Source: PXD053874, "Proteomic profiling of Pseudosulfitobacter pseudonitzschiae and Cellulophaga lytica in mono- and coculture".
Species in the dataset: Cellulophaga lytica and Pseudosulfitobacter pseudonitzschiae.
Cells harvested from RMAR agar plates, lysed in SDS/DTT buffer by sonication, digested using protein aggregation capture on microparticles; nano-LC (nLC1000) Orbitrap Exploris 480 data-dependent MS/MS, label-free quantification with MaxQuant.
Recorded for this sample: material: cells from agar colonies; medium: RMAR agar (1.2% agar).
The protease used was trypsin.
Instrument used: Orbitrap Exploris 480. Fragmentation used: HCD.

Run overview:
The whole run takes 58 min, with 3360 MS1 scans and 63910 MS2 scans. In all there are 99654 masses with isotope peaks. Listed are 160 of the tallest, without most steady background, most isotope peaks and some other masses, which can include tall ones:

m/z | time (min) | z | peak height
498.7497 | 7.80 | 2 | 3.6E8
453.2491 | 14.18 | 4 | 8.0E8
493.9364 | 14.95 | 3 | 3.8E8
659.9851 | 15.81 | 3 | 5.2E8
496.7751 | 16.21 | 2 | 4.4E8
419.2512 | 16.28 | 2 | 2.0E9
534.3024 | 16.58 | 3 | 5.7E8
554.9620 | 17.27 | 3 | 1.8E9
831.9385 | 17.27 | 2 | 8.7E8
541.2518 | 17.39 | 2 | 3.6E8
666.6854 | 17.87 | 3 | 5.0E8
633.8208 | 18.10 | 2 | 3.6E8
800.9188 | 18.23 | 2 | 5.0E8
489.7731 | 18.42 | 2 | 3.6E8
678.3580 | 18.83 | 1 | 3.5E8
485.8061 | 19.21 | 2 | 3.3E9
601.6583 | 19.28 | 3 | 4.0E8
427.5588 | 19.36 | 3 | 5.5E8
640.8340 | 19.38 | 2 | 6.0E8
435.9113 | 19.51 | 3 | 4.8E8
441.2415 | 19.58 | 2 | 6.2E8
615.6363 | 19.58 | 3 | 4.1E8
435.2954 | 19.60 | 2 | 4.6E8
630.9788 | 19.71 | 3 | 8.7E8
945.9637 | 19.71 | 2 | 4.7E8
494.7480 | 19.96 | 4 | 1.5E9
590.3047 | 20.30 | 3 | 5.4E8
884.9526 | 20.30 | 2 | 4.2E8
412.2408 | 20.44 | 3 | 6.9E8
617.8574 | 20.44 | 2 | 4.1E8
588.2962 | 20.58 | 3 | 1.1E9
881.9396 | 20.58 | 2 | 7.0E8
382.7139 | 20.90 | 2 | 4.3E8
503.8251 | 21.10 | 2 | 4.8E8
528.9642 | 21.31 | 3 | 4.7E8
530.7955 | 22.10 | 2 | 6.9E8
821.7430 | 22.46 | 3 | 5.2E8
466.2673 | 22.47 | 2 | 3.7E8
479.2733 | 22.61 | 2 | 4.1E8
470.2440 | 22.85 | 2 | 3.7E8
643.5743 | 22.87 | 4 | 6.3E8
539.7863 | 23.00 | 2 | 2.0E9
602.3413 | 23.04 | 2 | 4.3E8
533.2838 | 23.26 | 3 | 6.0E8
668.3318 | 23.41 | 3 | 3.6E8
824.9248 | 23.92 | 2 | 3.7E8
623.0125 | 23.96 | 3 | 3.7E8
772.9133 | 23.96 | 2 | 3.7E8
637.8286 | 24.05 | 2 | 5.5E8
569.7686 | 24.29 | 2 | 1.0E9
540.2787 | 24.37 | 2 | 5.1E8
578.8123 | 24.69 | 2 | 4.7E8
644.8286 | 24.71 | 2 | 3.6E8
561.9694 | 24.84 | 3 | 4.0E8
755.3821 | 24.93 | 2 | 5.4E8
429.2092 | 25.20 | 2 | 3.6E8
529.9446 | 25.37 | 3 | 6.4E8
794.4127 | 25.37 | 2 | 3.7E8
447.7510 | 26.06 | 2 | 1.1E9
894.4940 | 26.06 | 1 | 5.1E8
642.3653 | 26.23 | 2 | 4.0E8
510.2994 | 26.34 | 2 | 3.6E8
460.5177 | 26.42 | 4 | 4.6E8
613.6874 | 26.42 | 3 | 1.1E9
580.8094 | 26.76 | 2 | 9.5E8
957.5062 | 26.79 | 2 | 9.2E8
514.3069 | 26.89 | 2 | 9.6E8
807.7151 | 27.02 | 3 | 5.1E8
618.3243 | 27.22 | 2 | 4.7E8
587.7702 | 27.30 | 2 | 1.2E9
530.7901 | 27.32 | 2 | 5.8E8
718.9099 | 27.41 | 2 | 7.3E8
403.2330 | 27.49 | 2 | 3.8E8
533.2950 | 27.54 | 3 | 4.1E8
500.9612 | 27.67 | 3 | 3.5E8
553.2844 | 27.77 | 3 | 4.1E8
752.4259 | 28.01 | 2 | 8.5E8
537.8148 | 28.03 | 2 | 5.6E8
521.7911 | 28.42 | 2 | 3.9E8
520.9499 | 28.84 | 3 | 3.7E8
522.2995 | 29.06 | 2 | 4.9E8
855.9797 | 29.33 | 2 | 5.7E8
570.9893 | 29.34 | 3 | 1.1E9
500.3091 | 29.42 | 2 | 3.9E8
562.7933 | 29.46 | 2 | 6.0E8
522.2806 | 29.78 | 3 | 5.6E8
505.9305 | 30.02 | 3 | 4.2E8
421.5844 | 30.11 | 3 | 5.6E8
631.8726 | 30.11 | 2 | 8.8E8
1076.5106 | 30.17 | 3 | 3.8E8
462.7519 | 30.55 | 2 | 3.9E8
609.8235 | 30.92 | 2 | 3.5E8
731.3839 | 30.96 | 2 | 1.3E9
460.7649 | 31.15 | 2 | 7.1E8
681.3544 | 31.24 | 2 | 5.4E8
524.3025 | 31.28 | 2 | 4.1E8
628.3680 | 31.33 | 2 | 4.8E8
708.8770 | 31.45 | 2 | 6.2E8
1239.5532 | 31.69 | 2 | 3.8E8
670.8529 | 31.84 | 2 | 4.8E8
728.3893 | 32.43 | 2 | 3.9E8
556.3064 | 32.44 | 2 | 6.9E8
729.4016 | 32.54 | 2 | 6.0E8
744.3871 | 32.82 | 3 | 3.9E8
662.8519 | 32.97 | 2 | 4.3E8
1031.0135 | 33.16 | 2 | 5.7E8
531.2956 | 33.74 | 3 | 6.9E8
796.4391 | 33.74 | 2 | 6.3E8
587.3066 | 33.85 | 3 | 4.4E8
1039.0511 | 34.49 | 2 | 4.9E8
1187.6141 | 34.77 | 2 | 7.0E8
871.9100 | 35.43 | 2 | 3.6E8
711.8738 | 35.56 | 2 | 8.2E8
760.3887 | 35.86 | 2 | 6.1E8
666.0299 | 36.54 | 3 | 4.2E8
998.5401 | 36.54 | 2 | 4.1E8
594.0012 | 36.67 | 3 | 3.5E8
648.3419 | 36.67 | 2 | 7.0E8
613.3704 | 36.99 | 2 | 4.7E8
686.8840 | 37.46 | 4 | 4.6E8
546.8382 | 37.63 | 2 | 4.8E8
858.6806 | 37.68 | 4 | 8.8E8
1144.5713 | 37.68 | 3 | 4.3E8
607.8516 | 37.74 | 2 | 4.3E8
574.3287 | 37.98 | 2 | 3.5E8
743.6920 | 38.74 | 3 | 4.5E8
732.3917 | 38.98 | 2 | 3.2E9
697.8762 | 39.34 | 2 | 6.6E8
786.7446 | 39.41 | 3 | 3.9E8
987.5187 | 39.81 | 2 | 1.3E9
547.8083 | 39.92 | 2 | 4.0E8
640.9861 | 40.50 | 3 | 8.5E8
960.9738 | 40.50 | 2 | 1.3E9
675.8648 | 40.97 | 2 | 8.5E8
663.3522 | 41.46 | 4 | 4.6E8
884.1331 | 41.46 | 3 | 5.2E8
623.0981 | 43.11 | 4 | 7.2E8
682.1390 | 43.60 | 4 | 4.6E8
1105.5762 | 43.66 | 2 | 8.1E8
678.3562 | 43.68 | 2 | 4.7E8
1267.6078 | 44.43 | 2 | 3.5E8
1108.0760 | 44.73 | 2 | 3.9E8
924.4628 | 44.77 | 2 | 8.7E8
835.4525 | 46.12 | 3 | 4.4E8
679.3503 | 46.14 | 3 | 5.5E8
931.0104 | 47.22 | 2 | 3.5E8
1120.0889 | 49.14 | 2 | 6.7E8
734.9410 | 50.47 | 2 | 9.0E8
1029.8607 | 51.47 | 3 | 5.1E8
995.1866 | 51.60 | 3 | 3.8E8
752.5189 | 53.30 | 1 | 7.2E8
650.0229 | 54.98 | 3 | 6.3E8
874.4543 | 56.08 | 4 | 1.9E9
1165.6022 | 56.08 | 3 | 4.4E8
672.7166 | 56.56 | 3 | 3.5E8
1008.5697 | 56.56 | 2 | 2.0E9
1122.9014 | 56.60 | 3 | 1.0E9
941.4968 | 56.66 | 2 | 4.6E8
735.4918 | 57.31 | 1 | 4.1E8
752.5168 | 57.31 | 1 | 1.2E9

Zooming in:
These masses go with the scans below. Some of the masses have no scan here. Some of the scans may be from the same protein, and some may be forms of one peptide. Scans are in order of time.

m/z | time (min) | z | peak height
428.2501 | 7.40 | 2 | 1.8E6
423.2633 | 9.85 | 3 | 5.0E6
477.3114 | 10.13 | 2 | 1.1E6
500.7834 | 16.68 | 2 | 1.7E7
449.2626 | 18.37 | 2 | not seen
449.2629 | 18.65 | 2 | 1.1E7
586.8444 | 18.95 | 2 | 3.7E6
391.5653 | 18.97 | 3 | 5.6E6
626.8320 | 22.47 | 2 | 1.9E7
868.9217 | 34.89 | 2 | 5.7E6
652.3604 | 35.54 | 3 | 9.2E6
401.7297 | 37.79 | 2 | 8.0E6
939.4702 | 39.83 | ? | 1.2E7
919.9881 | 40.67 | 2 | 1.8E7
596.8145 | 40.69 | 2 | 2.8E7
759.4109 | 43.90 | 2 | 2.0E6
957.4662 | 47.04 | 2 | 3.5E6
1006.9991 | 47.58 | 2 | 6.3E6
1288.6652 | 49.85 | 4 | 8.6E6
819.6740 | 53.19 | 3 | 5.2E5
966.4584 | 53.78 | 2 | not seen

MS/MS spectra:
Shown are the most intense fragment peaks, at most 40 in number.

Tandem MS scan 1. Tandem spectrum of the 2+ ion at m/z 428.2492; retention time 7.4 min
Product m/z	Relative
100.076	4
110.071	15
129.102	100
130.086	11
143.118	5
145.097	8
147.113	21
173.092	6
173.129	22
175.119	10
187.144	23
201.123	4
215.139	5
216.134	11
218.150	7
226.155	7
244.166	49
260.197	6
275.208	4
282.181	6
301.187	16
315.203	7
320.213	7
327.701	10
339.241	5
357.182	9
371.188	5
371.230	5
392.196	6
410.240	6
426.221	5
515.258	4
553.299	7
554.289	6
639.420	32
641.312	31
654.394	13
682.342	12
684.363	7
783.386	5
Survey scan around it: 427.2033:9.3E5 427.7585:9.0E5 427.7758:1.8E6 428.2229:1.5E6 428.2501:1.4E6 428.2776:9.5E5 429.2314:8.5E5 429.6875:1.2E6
Peak labels: 110.071 -> Imm-H | 129.102 -> y1-H2O | 130.086 -> y1-NH3 | 147.113 -> y1 | 201.123 -> y2-NH3 | 218.150 -> y2
Proposed sequence: KMAGHLAK
Probability correct: 0.50
Protein: Esterase (SUH3_11735, A0A073IWU1, Pseudosulfitobacter pseudonitzschiae), if the peptide is right

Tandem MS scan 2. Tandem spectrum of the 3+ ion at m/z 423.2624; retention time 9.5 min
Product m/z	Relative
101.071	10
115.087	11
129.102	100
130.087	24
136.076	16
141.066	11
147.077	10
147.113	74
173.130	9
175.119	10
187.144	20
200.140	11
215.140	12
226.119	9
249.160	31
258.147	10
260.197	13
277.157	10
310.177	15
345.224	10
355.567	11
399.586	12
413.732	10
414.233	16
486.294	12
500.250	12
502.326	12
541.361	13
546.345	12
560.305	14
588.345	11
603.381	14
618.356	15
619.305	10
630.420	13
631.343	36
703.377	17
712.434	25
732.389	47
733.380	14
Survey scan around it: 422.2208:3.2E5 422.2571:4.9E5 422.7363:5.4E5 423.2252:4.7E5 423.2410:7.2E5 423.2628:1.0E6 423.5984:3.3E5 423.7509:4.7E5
Peak labels: 101.071 -> Imm-Q | 129.102 -> y1-H2O | 130.087 -> y1-NH3 | 147.113 -> y1 | 258.147 -> y2-NH3 | 399.586 -> y10 3+ | 541.361 -> y9 2+ | 712.434 -> y6
Proposed sequence: ADKLKPQVIQK
Probability correct: 0.90
Protein: Probable GTP-binding protein EngB (engB, F0RDS3)

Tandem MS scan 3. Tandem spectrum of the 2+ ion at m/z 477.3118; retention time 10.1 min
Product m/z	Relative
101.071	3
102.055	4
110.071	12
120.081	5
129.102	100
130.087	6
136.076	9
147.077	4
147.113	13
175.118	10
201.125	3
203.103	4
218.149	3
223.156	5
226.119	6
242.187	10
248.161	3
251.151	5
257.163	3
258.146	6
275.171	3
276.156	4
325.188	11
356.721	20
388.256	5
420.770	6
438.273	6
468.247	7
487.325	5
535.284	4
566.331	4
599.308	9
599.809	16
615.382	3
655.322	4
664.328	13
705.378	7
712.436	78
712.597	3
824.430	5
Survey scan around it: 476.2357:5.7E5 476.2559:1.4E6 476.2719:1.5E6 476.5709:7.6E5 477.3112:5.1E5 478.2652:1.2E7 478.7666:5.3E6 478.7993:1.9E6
Peak labels: 101.071 -> Imm-Q | 129.102 -> y1-H2O | 130.087 -> y1-NH3 | 147.113 -> y1 | 242.187 -> b2 | 257.163 -> y2-H2O | 258.146 -> y2-NH3 | 275.171 -> y2 | 325.188 -> int. PQV | 356.721 -> y6 2+ | 388.256 -> y3 | 420.770 -> y7 2+ | 438.273 -> int. PQVI | 487.325 -> y4 | 566.331 -> int. PQVIQ | 615.382 -> y5 | 712.436 -> y6
Proposed sequence: LKPQVIQK
Probability correct: 0.99
Protein: Probable GTP-binding protein EngB (engB, F0RDS3)

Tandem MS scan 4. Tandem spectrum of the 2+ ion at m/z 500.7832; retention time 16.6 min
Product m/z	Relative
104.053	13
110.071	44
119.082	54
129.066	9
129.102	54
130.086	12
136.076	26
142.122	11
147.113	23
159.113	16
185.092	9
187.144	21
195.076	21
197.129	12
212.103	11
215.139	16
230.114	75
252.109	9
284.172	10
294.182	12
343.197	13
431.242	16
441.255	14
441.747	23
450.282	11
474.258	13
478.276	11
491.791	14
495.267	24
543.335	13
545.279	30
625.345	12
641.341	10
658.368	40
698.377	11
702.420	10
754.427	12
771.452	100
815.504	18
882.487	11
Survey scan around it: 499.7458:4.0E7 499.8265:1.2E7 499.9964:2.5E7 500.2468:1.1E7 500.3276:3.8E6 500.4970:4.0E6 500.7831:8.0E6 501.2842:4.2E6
Peak labels: 110.071 -> Imm-H | 129.102 -> y1-H2O | 130.086 -> y1-NH3 | 147.113 -> y1 | 212.103 -> b2-H2O | 230.114 -> b2 | 252.109 -> int. NH | 294.182 -> y2 | 343.197 -> b3 | 431.242 -> y3 | 441.747 -> y7-NH3 2+ | 478.276 -> int. LINH | 545.279 -> y4 | 641.341 -> y5-NH3 | 658.368 -> y5 | 754.427 -> y6-NH3 | 771.452 -> y6 | 882.487 -> y7-NH3
Proposed sequence: TQLINHFK
Probability correct: 0.99
Protein: Probable GTP-binding protein EngB (engB, F0RDS3)

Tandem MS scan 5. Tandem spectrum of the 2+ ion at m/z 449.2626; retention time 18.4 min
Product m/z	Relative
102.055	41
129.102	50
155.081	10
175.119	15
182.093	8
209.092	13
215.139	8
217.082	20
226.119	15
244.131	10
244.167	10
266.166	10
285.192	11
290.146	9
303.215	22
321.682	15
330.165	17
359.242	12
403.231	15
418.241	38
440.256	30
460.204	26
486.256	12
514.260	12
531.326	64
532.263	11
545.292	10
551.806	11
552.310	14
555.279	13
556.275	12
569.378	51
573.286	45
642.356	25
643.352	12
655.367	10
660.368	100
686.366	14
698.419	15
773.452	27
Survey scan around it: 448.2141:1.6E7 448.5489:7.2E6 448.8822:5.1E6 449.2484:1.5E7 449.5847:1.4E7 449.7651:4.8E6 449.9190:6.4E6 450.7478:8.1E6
Peak labels: 102.055 -> Imm-E | 175.119 -> y1 | 182.093 -> b2-H2O | 285.192 -> y5 2+ | 359.242 -> y3 | 440.256 -> prec-H2O 2+ | 569.378 -> y5 | 698.419 -> y6
Proposed sequence: QAEPLLAR
Probability correct: 0.99
Protein: Protein translocase subunit SecA (secA, F0RFD6)
Probably mixed in: DKSELLEIDRK, 3+, precursor 449.25. Ions: 244.131 -> b2 | 303.215 -> y2 | 418.241 -> y3 | 460.204 -> b4 | 531.326 -> y4 | 573.286 -> b5 | 660.368 -> y5 | 773.452 -> y6

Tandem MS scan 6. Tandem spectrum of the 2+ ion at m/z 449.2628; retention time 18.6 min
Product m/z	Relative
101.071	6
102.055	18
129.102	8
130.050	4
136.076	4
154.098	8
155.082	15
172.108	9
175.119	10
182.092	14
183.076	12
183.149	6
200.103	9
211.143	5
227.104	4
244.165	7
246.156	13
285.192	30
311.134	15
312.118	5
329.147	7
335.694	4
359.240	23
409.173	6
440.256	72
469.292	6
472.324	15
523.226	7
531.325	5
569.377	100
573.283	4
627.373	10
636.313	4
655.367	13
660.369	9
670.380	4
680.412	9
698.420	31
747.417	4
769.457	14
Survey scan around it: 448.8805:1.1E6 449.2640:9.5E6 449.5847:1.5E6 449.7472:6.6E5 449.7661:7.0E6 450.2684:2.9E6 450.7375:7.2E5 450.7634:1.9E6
The same precursor as scan 5 and at about the same time. Shared peaks include scan 5's y1, y3, y5, y5 2+ and y6.
Peak labels: 101.071 -> a1 | 102.055 -> Imm-E | 172.108 -> a2 | 175.119 -> y1 | 182.092 -> b2-H2O | 183.076 -> b2-NH3 | 183.149 -> int. PL-CO | 200.103 -> b2 | 211.143 -> int. PL | 227.104 -> int. EP | 246.156 -> y2 | 285.192 -> y5 2+ | 311.134 -> b3-H2O | 312.118 -> b3-NH3 | 329.147 -> b3 | 359.240 -> y3 | 409.173 -> b4-NH3 | 440.256 -> prec-H2O 2+ | 472.324 -> y4 | 569.377 -> y5 | 680.412 -> y6-H2O | 698.420 -> y6 | 769.457 -> y7
Proposed sequence: QAEPLLAR
Probability correct: 0.99
Protein: Protein translocase subunit SecA (secA, F0RFD6)

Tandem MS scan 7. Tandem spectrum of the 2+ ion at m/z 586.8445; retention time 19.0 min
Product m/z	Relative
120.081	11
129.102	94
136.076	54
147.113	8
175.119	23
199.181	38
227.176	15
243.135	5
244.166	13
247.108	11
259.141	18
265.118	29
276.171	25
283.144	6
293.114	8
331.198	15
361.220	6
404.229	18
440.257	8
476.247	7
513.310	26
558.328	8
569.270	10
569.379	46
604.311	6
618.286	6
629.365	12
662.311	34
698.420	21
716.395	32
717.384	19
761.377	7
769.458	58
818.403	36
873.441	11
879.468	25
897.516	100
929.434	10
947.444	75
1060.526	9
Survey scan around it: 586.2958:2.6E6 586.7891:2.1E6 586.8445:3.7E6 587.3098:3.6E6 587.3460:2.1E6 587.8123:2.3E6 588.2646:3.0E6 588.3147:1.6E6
Against scan 6, the neutral mass is about 275.16 Da heavier. Recurring here: scan 6's y1, y5, y6 and y7. Shifted by that mass: that scan's b3 to 604.311 (b5 here).
Peak labels: 120.081 -> Imm-F | 175.119 -> y1 | 276.171 -> b2 | 404.229 -> b3 | 440.257 -> y8-H2O 2+ | 513.310 -> y9 2+ | 569.379 -> y5 | 604.311 -> b5 | 698.420 -> y6 | 769.458 -> y7 | 897.516 -> y8
Proposed sequence: FKQAEPLLAR
Probability correct: 0.99
Protein: Protein translocase subunit SecA (secA, F0RFD6)
Probably mixed in: IIEGVGEDVSR, 2+, precursor 587.31. Ions: 227.176 -> b2 | 361.220 -> y3 | 476.247 -> y4 | 662.311 -> y6 | 761.377 -> y7 | 818.403 -> y8 | 947.444 -> y9 | 1060.526 -> y10

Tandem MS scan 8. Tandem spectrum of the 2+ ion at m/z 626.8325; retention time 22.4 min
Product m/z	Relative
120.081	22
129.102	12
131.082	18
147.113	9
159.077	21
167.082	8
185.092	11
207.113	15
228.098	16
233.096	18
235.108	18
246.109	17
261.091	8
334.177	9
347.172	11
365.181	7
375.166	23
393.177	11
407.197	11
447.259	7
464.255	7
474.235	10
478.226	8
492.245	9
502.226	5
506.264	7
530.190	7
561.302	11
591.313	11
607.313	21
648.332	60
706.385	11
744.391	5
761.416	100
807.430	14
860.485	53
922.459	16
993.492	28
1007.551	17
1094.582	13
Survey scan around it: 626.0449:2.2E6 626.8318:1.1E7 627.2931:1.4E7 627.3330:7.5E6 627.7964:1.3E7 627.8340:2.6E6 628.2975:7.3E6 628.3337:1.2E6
Peak labels: 120.081 -> Imm-F | 129.102 -> y1-H2O | 131.082 -> a2 | 147.113 -> y1 | 159.077 -> b2 | 207.113 -> int. SF-CO | 228.098 -> b3-H2O | 235.108 -> int. SF | 246.109 -> b3 | 334.177 -> int. SFV | 365.181 -> a4 | 375.166 -> b4-H2O | 393.177 -> b4 | 447.259 -> y4 | 474.235 -> b5-H2O | 492.245 -> b5 | 561.302 -> y5 | 648.332 -> y6 | 744.391 -> y7-NH3 | 761.416 -> y7 | 860.485 -> y8 | 1007.551 -> y9 | 1094.582 -> y10
Proposed sequence: SASFVISNSNVK
Probability correct: 0.99
Protein: Probable GTP-binding protein EngB (engB, F0RDS3)
Probably mixed in: EMADTVTVMEK, 2+, precursor 627.29. Ions: 261.091 -> b2 | 407.197 -> y3 | 506.264 -> y4 | 607.313 -> y5 | 706.385 -> y6 | 807.430 -> y7 | 922.459 -> y8 | 993.492 -> y9

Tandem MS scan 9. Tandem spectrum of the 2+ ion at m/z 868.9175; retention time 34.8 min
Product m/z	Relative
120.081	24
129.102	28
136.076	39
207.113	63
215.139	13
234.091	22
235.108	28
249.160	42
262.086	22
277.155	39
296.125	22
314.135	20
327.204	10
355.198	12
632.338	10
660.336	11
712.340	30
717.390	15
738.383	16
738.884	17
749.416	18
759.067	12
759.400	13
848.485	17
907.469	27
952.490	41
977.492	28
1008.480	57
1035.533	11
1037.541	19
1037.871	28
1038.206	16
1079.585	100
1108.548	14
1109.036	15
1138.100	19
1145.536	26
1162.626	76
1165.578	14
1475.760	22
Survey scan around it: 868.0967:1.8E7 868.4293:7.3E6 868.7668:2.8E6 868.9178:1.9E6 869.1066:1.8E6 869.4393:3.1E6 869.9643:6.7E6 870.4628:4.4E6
Peak labels: 120.081 -> Imm-F | 136.076 -> Imm-Y | 234.091 -> a2 | 262.086 -> b2 | 296.125 -> int. PSE-H2O | 314.135 -> int. PSE | 738.383 -> y13 2+ | 738.884 -> y13 2+ isotope | 952.490 -> y8 | 1162.626 -> y10 | 1475.760 -> y13
Proposed sequence: SC[+71.0371]PSEPLPEYAFIGR
Probability correct: 0.60
Protein: Probable GTP-binding protein EngB (engB, F0RDS3), if the peptide is right

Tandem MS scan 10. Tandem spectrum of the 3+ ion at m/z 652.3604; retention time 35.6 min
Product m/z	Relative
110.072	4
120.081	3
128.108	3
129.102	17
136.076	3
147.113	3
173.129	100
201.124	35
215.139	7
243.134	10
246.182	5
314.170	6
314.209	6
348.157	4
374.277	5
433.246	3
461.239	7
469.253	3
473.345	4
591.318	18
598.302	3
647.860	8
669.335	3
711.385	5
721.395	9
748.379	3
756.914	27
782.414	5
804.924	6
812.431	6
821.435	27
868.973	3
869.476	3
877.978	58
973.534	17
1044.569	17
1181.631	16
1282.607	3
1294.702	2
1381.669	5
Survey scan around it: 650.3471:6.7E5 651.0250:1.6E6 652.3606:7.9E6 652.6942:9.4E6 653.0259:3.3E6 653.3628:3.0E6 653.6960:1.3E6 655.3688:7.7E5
Peak labels: 110.072 -> Imm-H | 120.081 -> Imm-F | 314.170 -> b3 | 433.246 -> a4 | 461.239 -> b4 | 469.253 -> int. ALFH | 598.302 -> b5 | 782.414 -> b14-NH3 2+ | 812.431 -> y14-H2O 2+ | 821.435 -> y14 2+ | 868.973 -> y15-H2O 2+ | 869.476 -> y15-NH3 2+ | 877.978 -> y15 2+
Proposed sequence: EALFHQTVARRAEALSR
Probability correct: 0.40
Protein: Transcriptional regulator BetI (SULPSESMR1_01389, A0A221JZQ8, Pseudosulfitobacter pseudonitzschiae), if the peptide is right

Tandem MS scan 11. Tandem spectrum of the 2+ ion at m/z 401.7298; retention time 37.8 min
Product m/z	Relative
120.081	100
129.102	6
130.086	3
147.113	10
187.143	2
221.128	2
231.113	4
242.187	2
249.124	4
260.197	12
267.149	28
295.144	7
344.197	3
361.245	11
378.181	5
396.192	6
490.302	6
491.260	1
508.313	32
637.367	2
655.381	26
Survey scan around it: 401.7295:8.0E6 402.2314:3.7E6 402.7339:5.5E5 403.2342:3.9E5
Peak labels: none
Proposed sequence: no peptide assigned

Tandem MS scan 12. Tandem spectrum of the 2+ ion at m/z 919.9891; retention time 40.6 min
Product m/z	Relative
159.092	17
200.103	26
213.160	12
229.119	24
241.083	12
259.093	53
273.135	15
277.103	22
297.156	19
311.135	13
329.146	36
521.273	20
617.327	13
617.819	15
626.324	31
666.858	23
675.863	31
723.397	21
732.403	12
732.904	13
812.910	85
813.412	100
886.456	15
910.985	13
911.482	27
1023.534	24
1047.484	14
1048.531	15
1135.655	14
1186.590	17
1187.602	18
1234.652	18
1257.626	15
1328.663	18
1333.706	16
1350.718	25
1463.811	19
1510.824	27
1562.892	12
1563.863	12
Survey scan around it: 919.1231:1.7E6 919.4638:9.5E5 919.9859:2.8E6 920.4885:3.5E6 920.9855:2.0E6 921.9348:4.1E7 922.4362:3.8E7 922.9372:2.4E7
Relative to scan 6, the neutral mass is about 941.45 Da heavier. The peaks in common include that scan's b2 and b3. Shifted by that mass: that scan's y2 to 1187.602 (y10 here), y5 to 1510.824 (y13 here).
Peak labels: 159.092 -> Imm-W | 200.103 -> b2 | 213.160 -> int. VL | 229.119 -> int. VE | 259.093 -> y2-H2O | 277.103 -> y2 | 311.135 -> b3-H2O | 329.146 -> b3 | 521.273 -> b5-H2O | 617.327 -> b11-H2O 2+ | 617.819 -> b11-NH3 2+ | 626.324 -> b11 2+ | 666.858 -> b12-H2O 2+ | 675.863 -> b12 2+ | 723.397 -> b7 | 732.403 -> b13 2+ | 732.904 -> b13 2+ isotope | 910.985 -> prec-H2O 2+ | 911.482 -> prec-NH3 2+ | 1048.531 -> b10-NH3 | 1187.602 -> y10 | 1333.706 -> b12-NH3 | 1350.718 -> b12 | 1463.811 -> b13 | 1510.824 -> y13
Proposed sequence: QAEPLLARGEWVLVEE
Probability correct: 0.99
Protein: Protein translocase subunit SecA (secA, F0RFD6)

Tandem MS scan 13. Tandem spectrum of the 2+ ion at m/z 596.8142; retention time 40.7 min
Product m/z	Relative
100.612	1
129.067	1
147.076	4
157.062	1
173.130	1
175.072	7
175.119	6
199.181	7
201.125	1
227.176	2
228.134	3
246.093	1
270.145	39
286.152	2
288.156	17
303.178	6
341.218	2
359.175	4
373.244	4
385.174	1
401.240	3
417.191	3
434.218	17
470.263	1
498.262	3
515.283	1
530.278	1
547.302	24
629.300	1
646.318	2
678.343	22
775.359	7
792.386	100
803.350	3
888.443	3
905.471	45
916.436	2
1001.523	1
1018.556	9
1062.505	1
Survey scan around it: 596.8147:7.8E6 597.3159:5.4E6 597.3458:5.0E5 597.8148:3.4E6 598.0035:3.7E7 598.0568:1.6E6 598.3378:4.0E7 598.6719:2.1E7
Peak labels: 147.076 -> a2 | 157.062 -> b2-H2O | 173.130 -> int. SL-CO | 175.072 -> b2 | 175.119 -> y1 | 199.181 -> int. LI-CO | 201.125 -> int. SL | 227.176 -> int. LI | 228.134 -> int. IN | 246.093 -> int. NM | 270.145 -> b3-H2O | 286.152 -> y2-NH3 | 288.156 -> b3 | 303.178 -> y2 | 341.218 -> int. LIN | 359.175 -> int. INM | 373.244 -> a4 | 401.240 -> b4 | 417.191 -> y3-NH3 | 434.218 -> y3 | 515.283 -> b5 | 530.278 -> y4-NH3 | 547.302 -> y4 | 629.300 -> b6-NH3 | 646.318 -> b6 | 678.343 -> y5 | 775.359 -> y6-NH3 | 792.386 -> y6 | 888.443 -> y7-NH3 | 905.471 -> y7 | 1001.523 -> y8-NH3 | 1018.556 -> y8
Proposed sequence: SSLINMLMQR
Probability correct: 0.99
Protein: Probable GTP-binding protein EngB (engB, F0RDS3)

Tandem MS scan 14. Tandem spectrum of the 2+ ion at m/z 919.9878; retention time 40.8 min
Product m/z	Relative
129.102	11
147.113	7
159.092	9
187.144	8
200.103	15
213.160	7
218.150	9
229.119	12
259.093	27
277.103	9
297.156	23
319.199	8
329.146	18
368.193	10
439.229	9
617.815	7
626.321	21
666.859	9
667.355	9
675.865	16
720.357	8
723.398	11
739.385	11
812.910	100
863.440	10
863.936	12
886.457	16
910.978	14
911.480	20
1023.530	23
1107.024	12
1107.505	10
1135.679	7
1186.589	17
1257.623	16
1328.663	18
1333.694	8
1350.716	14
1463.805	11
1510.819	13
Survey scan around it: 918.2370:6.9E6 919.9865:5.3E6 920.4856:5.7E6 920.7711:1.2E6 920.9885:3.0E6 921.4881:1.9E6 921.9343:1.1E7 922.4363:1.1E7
Same precursor as scan 12 and at about the same time. The peaks in common include scan 12's b3, b7, b11 2+, b12, b12 2+, b13, y2 and y13.
Peak labels: 159.092 -> Imm-W | 200.103 -> b2 | 259.093 -> y2-H2O | 277.103 -> y2 | 329.146 -> b3 | 617.815 -> b11-NH3 2+ | 626.321 -> b11 2+ | 666.859 -> b12-H2O 2+ | 667.355 -> b12-NH3 2+ | 675.865 -> b12 2+ | 723.398 -> b7 | 910.978 -> prec-H2O 2+ | 911.480 -> prec-NH3 2+ | 1333.694 -> b12-NH3 | 1350.716 -> b12 | 1463.805 -> b13 | 1510.819 -> y13
Proposed sequence: QAEPLLARGEWVLVEE
Probability correct: 0.90
Protein: Protein translocase subunit SecA (secA, F0RFD6)
Probably mixed in: LTPAQAAYHFISGYTAK, 2+, precursor 919.98. Ions: 147.113 -> y1 | 218.150 -> y2 | 319.199 -> y3 | 1023.530 -> y9 | 1186.589 -> y10 | 1257.623 -> y11 | 1328.663 -> y12

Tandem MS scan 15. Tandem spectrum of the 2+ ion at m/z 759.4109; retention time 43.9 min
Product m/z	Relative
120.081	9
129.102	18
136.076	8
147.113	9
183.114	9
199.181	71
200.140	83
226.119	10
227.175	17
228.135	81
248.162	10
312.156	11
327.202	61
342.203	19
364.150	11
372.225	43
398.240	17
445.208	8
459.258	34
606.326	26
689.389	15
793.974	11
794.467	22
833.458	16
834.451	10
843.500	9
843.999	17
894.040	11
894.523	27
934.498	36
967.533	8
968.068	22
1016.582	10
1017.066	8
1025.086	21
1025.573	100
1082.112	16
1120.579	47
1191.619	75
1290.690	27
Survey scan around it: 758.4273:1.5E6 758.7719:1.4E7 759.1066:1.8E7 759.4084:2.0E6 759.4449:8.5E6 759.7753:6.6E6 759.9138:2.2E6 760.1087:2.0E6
Peak labels: 120.081 -> Imm-F | 129.102 -> y1-H2O | 147.113 -> y1 | 200.140 -> a2 | 226.119 -> int. PQ | 228.135 -> b2 | 327.202 -> b3 | 372.225 -> y3 | 398.240 -> b4 | 459.258 -> y4 | 606.326 -> y5 | 833.458 -> y7 | 934.498 -> y8 | 1120.579 -> y9 | 1191.619 -> y10 | 1290.690 -> y11
Proposed sequence: NLVAWTNIFSPQK
Probability correct: 0.99
Protein: FHA domain-containing protein (Celly_1229, F0RG91)

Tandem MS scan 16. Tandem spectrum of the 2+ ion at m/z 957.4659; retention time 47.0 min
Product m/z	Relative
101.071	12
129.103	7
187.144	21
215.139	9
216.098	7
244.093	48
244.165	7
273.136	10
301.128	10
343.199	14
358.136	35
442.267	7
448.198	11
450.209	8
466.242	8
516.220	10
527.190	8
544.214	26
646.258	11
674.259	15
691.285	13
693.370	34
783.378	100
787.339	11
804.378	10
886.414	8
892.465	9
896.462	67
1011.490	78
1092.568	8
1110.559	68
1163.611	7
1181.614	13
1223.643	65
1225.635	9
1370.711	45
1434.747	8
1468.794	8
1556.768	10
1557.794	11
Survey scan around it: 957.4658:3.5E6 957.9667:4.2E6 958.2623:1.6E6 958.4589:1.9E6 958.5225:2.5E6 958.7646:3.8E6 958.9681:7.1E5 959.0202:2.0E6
Peak labels: 216.098 -> a2 | 244.093 -> b2 | 273.136 -> int. NW-CO | 301.128 -> int. NW | 358.136 -> b3 | 448.198 -> int. NWF | 466.242 -> y4 | 516.220 -> a4 | 527.190 -> b4-NH3 | 544.214 -> b4 | 674.259 -> b5-NH3 | 691.285 -> b5 | 783.378 -> y7 | 787.339 -> b6-NH3 | 886.414 -> b7-NH3 | 896.462 -> y8 | 1011.490 -> y9 | 1110.559 -> y10 | 1223.643 -> y11 | 1370.711 -> y12
Proposed sequence: NENWFLVDLPGYGYAR
Probability correct: 0.99
Protein: Probable GTP-binding protein EngB (engB, F0RDS3)

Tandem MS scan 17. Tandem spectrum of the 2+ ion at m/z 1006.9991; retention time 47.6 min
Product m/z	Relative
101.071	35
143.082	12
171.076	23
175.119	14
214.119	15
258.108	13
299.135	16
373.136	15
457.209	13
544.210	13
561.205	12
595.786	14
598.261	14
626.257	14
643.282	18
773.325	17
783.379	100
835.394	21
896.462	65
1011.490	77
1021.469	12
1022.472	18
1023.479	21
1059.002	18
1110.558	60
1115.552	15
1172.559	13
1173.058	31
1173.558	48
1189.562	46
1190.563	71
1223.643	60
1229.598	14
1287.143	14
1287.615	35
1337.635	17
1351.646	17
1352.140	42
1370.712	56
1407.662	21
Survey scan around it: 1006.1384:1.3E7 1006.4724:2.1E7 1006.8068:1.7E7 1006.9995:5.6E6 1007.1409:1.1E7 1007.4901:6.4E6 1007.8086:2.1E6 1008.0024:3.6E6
Compared with scan 16, this peptide measures about 99.07 Da heavier. Shared peaks include scan 16's y7, y8, y9, y10, y11 and y12. Shifted by that mass: scan 16's b3 to 457.209 (b4 here), b4 to 643.282 (b5 here).
Peak labels: 175.119 -> y1 | 214.119 -> b2 | 457.209 -> b4 | 626.257 -> b5-NH3 | 643.282 -> b5 | 773.325 -> b6-NH3 | 783.379 -> y7 | 896.462 -> y8 | 1011.490 -> y9 | 1110.558 -> y10 | 1223.643 -> y11 | 1370.712 -> y12
Proposed sequence: VNENWFLVDLPGYGYAR
Probability correct: 0.99
Protein: Probable GTP-binding protein EngB (engB, F0RDS3)
Probably mixed in: STQEDIDLALDAAHEAFPAWSNASATER, 3+, precursor 1006.14. Ions: 835.394 -> y8 | 1021.469 -> y9 | 1189.562 -> y11 | 1407.662 -> y13

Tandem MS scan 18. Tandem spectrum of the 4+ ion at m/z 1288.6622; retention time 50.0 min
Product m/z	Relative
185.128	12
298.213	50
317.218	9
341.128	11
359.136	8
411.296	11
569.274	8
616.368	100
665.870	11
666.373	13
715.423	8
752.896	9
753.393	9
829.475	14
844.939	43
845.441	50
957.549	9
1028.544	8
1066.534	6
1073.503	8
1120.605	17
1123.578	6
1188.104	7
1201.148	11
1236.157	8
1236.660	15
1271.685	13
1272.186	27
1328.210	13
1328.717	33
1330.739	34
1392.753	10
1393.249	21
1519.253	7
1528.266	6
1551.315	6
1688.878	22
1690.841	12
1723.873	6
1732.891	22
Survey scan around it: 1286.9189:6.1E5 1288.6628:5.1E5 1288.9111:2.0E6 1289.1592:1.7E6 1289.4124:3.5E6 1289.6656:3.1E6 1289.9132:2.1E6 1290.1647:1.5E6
Peak labels: none
Proposed sequence: unknown

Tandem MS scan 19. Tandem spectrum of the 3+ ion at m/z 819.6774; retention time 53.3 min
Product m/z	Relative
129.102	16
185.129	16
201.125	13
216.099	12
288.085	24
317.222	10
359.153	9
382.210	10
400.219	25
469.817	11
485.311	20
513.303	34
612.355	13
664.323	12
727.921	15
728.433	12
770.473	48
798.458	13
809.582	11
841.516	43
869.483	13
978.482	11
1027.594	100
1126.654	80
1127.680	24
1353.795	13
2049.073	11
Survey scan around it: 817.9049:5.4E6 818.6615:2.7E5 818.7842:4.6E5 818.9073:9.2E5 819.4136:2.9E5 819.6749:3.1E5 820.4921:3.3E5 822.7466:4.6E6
Peak labels: none
Proposed sequence: no peptide assigned

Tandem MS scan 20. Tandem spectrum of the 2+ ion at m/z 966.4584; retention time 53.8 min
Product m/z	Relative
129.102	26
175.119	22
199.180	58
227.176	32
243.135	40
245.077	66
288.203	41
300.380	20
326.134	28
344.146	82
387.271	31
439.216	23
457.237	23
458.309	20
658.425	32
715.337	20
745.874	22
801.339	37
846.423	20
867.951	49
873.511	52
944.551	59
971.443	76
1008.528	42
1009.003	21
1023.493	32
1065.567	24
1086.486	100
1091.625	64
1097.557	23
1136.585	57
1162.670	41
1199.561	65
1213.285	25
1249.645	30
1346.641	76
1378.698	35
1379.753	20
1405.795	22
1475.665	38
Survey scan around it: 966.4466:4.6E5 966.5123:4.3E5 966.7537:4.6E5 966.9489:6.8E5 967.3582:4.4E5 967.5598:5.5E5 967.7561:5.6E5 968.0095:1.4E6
Peak labels: 129.102 -> y1-H2O | 243.135 -> int. LE | 245.077 -> b2 | 326.134 -> b3-H2O | 344.146 -> b3 | 439.216 -> b4-H2O | 457.237 -> b4 | 715.337 -> b6-H2O | 801.339 -> y6 | 846.423 -> b7 | 971.443 -> y8 | 1086.486 -> y9 | 1199.561 -> y10 | 1346.641 -> y11 | 1475.665 -> b13
Proposed sequence: EDVLEFIDGINDDFYK
Probability correct: 0.90
Protein: Probable GTP-binding protein EngB (engB, F0RDS3)

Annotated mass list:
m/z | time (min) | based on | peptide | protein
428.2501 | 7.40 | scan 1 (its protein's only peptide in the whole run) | KMAGHLAK (uncertain) | Esterase (A0A073IWU1), if the peptide is right (rests on one peptide)
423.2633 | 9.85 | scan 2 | ADKLKPQVIQK | engB
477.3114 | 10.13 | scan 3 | LKPQVIQK | engB
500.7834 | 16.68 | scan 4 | TQLINHFK | engB
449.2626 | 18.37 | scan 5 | QAEPLLAR | secA
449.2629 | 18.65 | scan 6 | QAEPLLAR | secA
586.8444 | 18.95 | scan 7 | FKQAEPLLAR | secA
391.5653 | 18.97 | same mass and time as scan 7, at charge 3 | FKQAEPLLAR | secA
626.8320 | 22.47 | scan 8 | SASFVISNSNVK | engB
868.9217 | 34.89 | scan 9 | SC[+71.0371]PSEPLPEYAFIGR (uncertain) | engB, if the peptide is right
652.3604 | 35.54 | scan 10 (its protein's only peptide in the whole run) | EALFHQTVARRAEALSR (only a guess) | Transcriptional regulator BetI (A0A221JZQ8), if the peptide is right (rests on one peptide)
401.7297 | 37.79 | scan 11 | unlabelled | -
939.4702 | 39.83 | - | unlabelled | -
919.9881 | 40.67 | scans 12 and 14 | QAEPLLARGEWVLVEE | secA
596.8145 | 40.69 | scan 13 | SSLINMLMQR | engB
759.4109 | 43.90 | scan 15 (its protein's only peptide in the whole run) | NLVAWTNIFSPQK | FHA domain-containing protein (F0RG91) (rests on one peptide)
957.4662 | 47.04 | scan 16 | NENWFLVDLPGYGYAR | engB
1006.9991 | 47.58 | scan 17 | VNENWFLVDLPGYGYAR | engB
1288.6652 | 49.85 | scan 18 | unlabelled | -
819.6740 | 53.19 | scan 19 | unlabelled | -
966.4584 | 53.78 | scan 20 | EDVLEFIDGINDDFYK | engB

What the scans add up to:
- Scans 2, 3, 4, 8, 13, 16, 17 and 20: 8 peptides of Probable GTP-binding protein EngB (engB, F0RDS3). These scans cover residues 5-16, 37-46, 59-83, 144-154 and 186-201 of its 206 residues. Scan 9 may belong here too.
- Scans 5, 6, 7, 12 and 14: 3 peptides of Protein translocase subunit SecA (secA, F0RFD6). These scans cover residues 1103-1120 of its 1120 residues.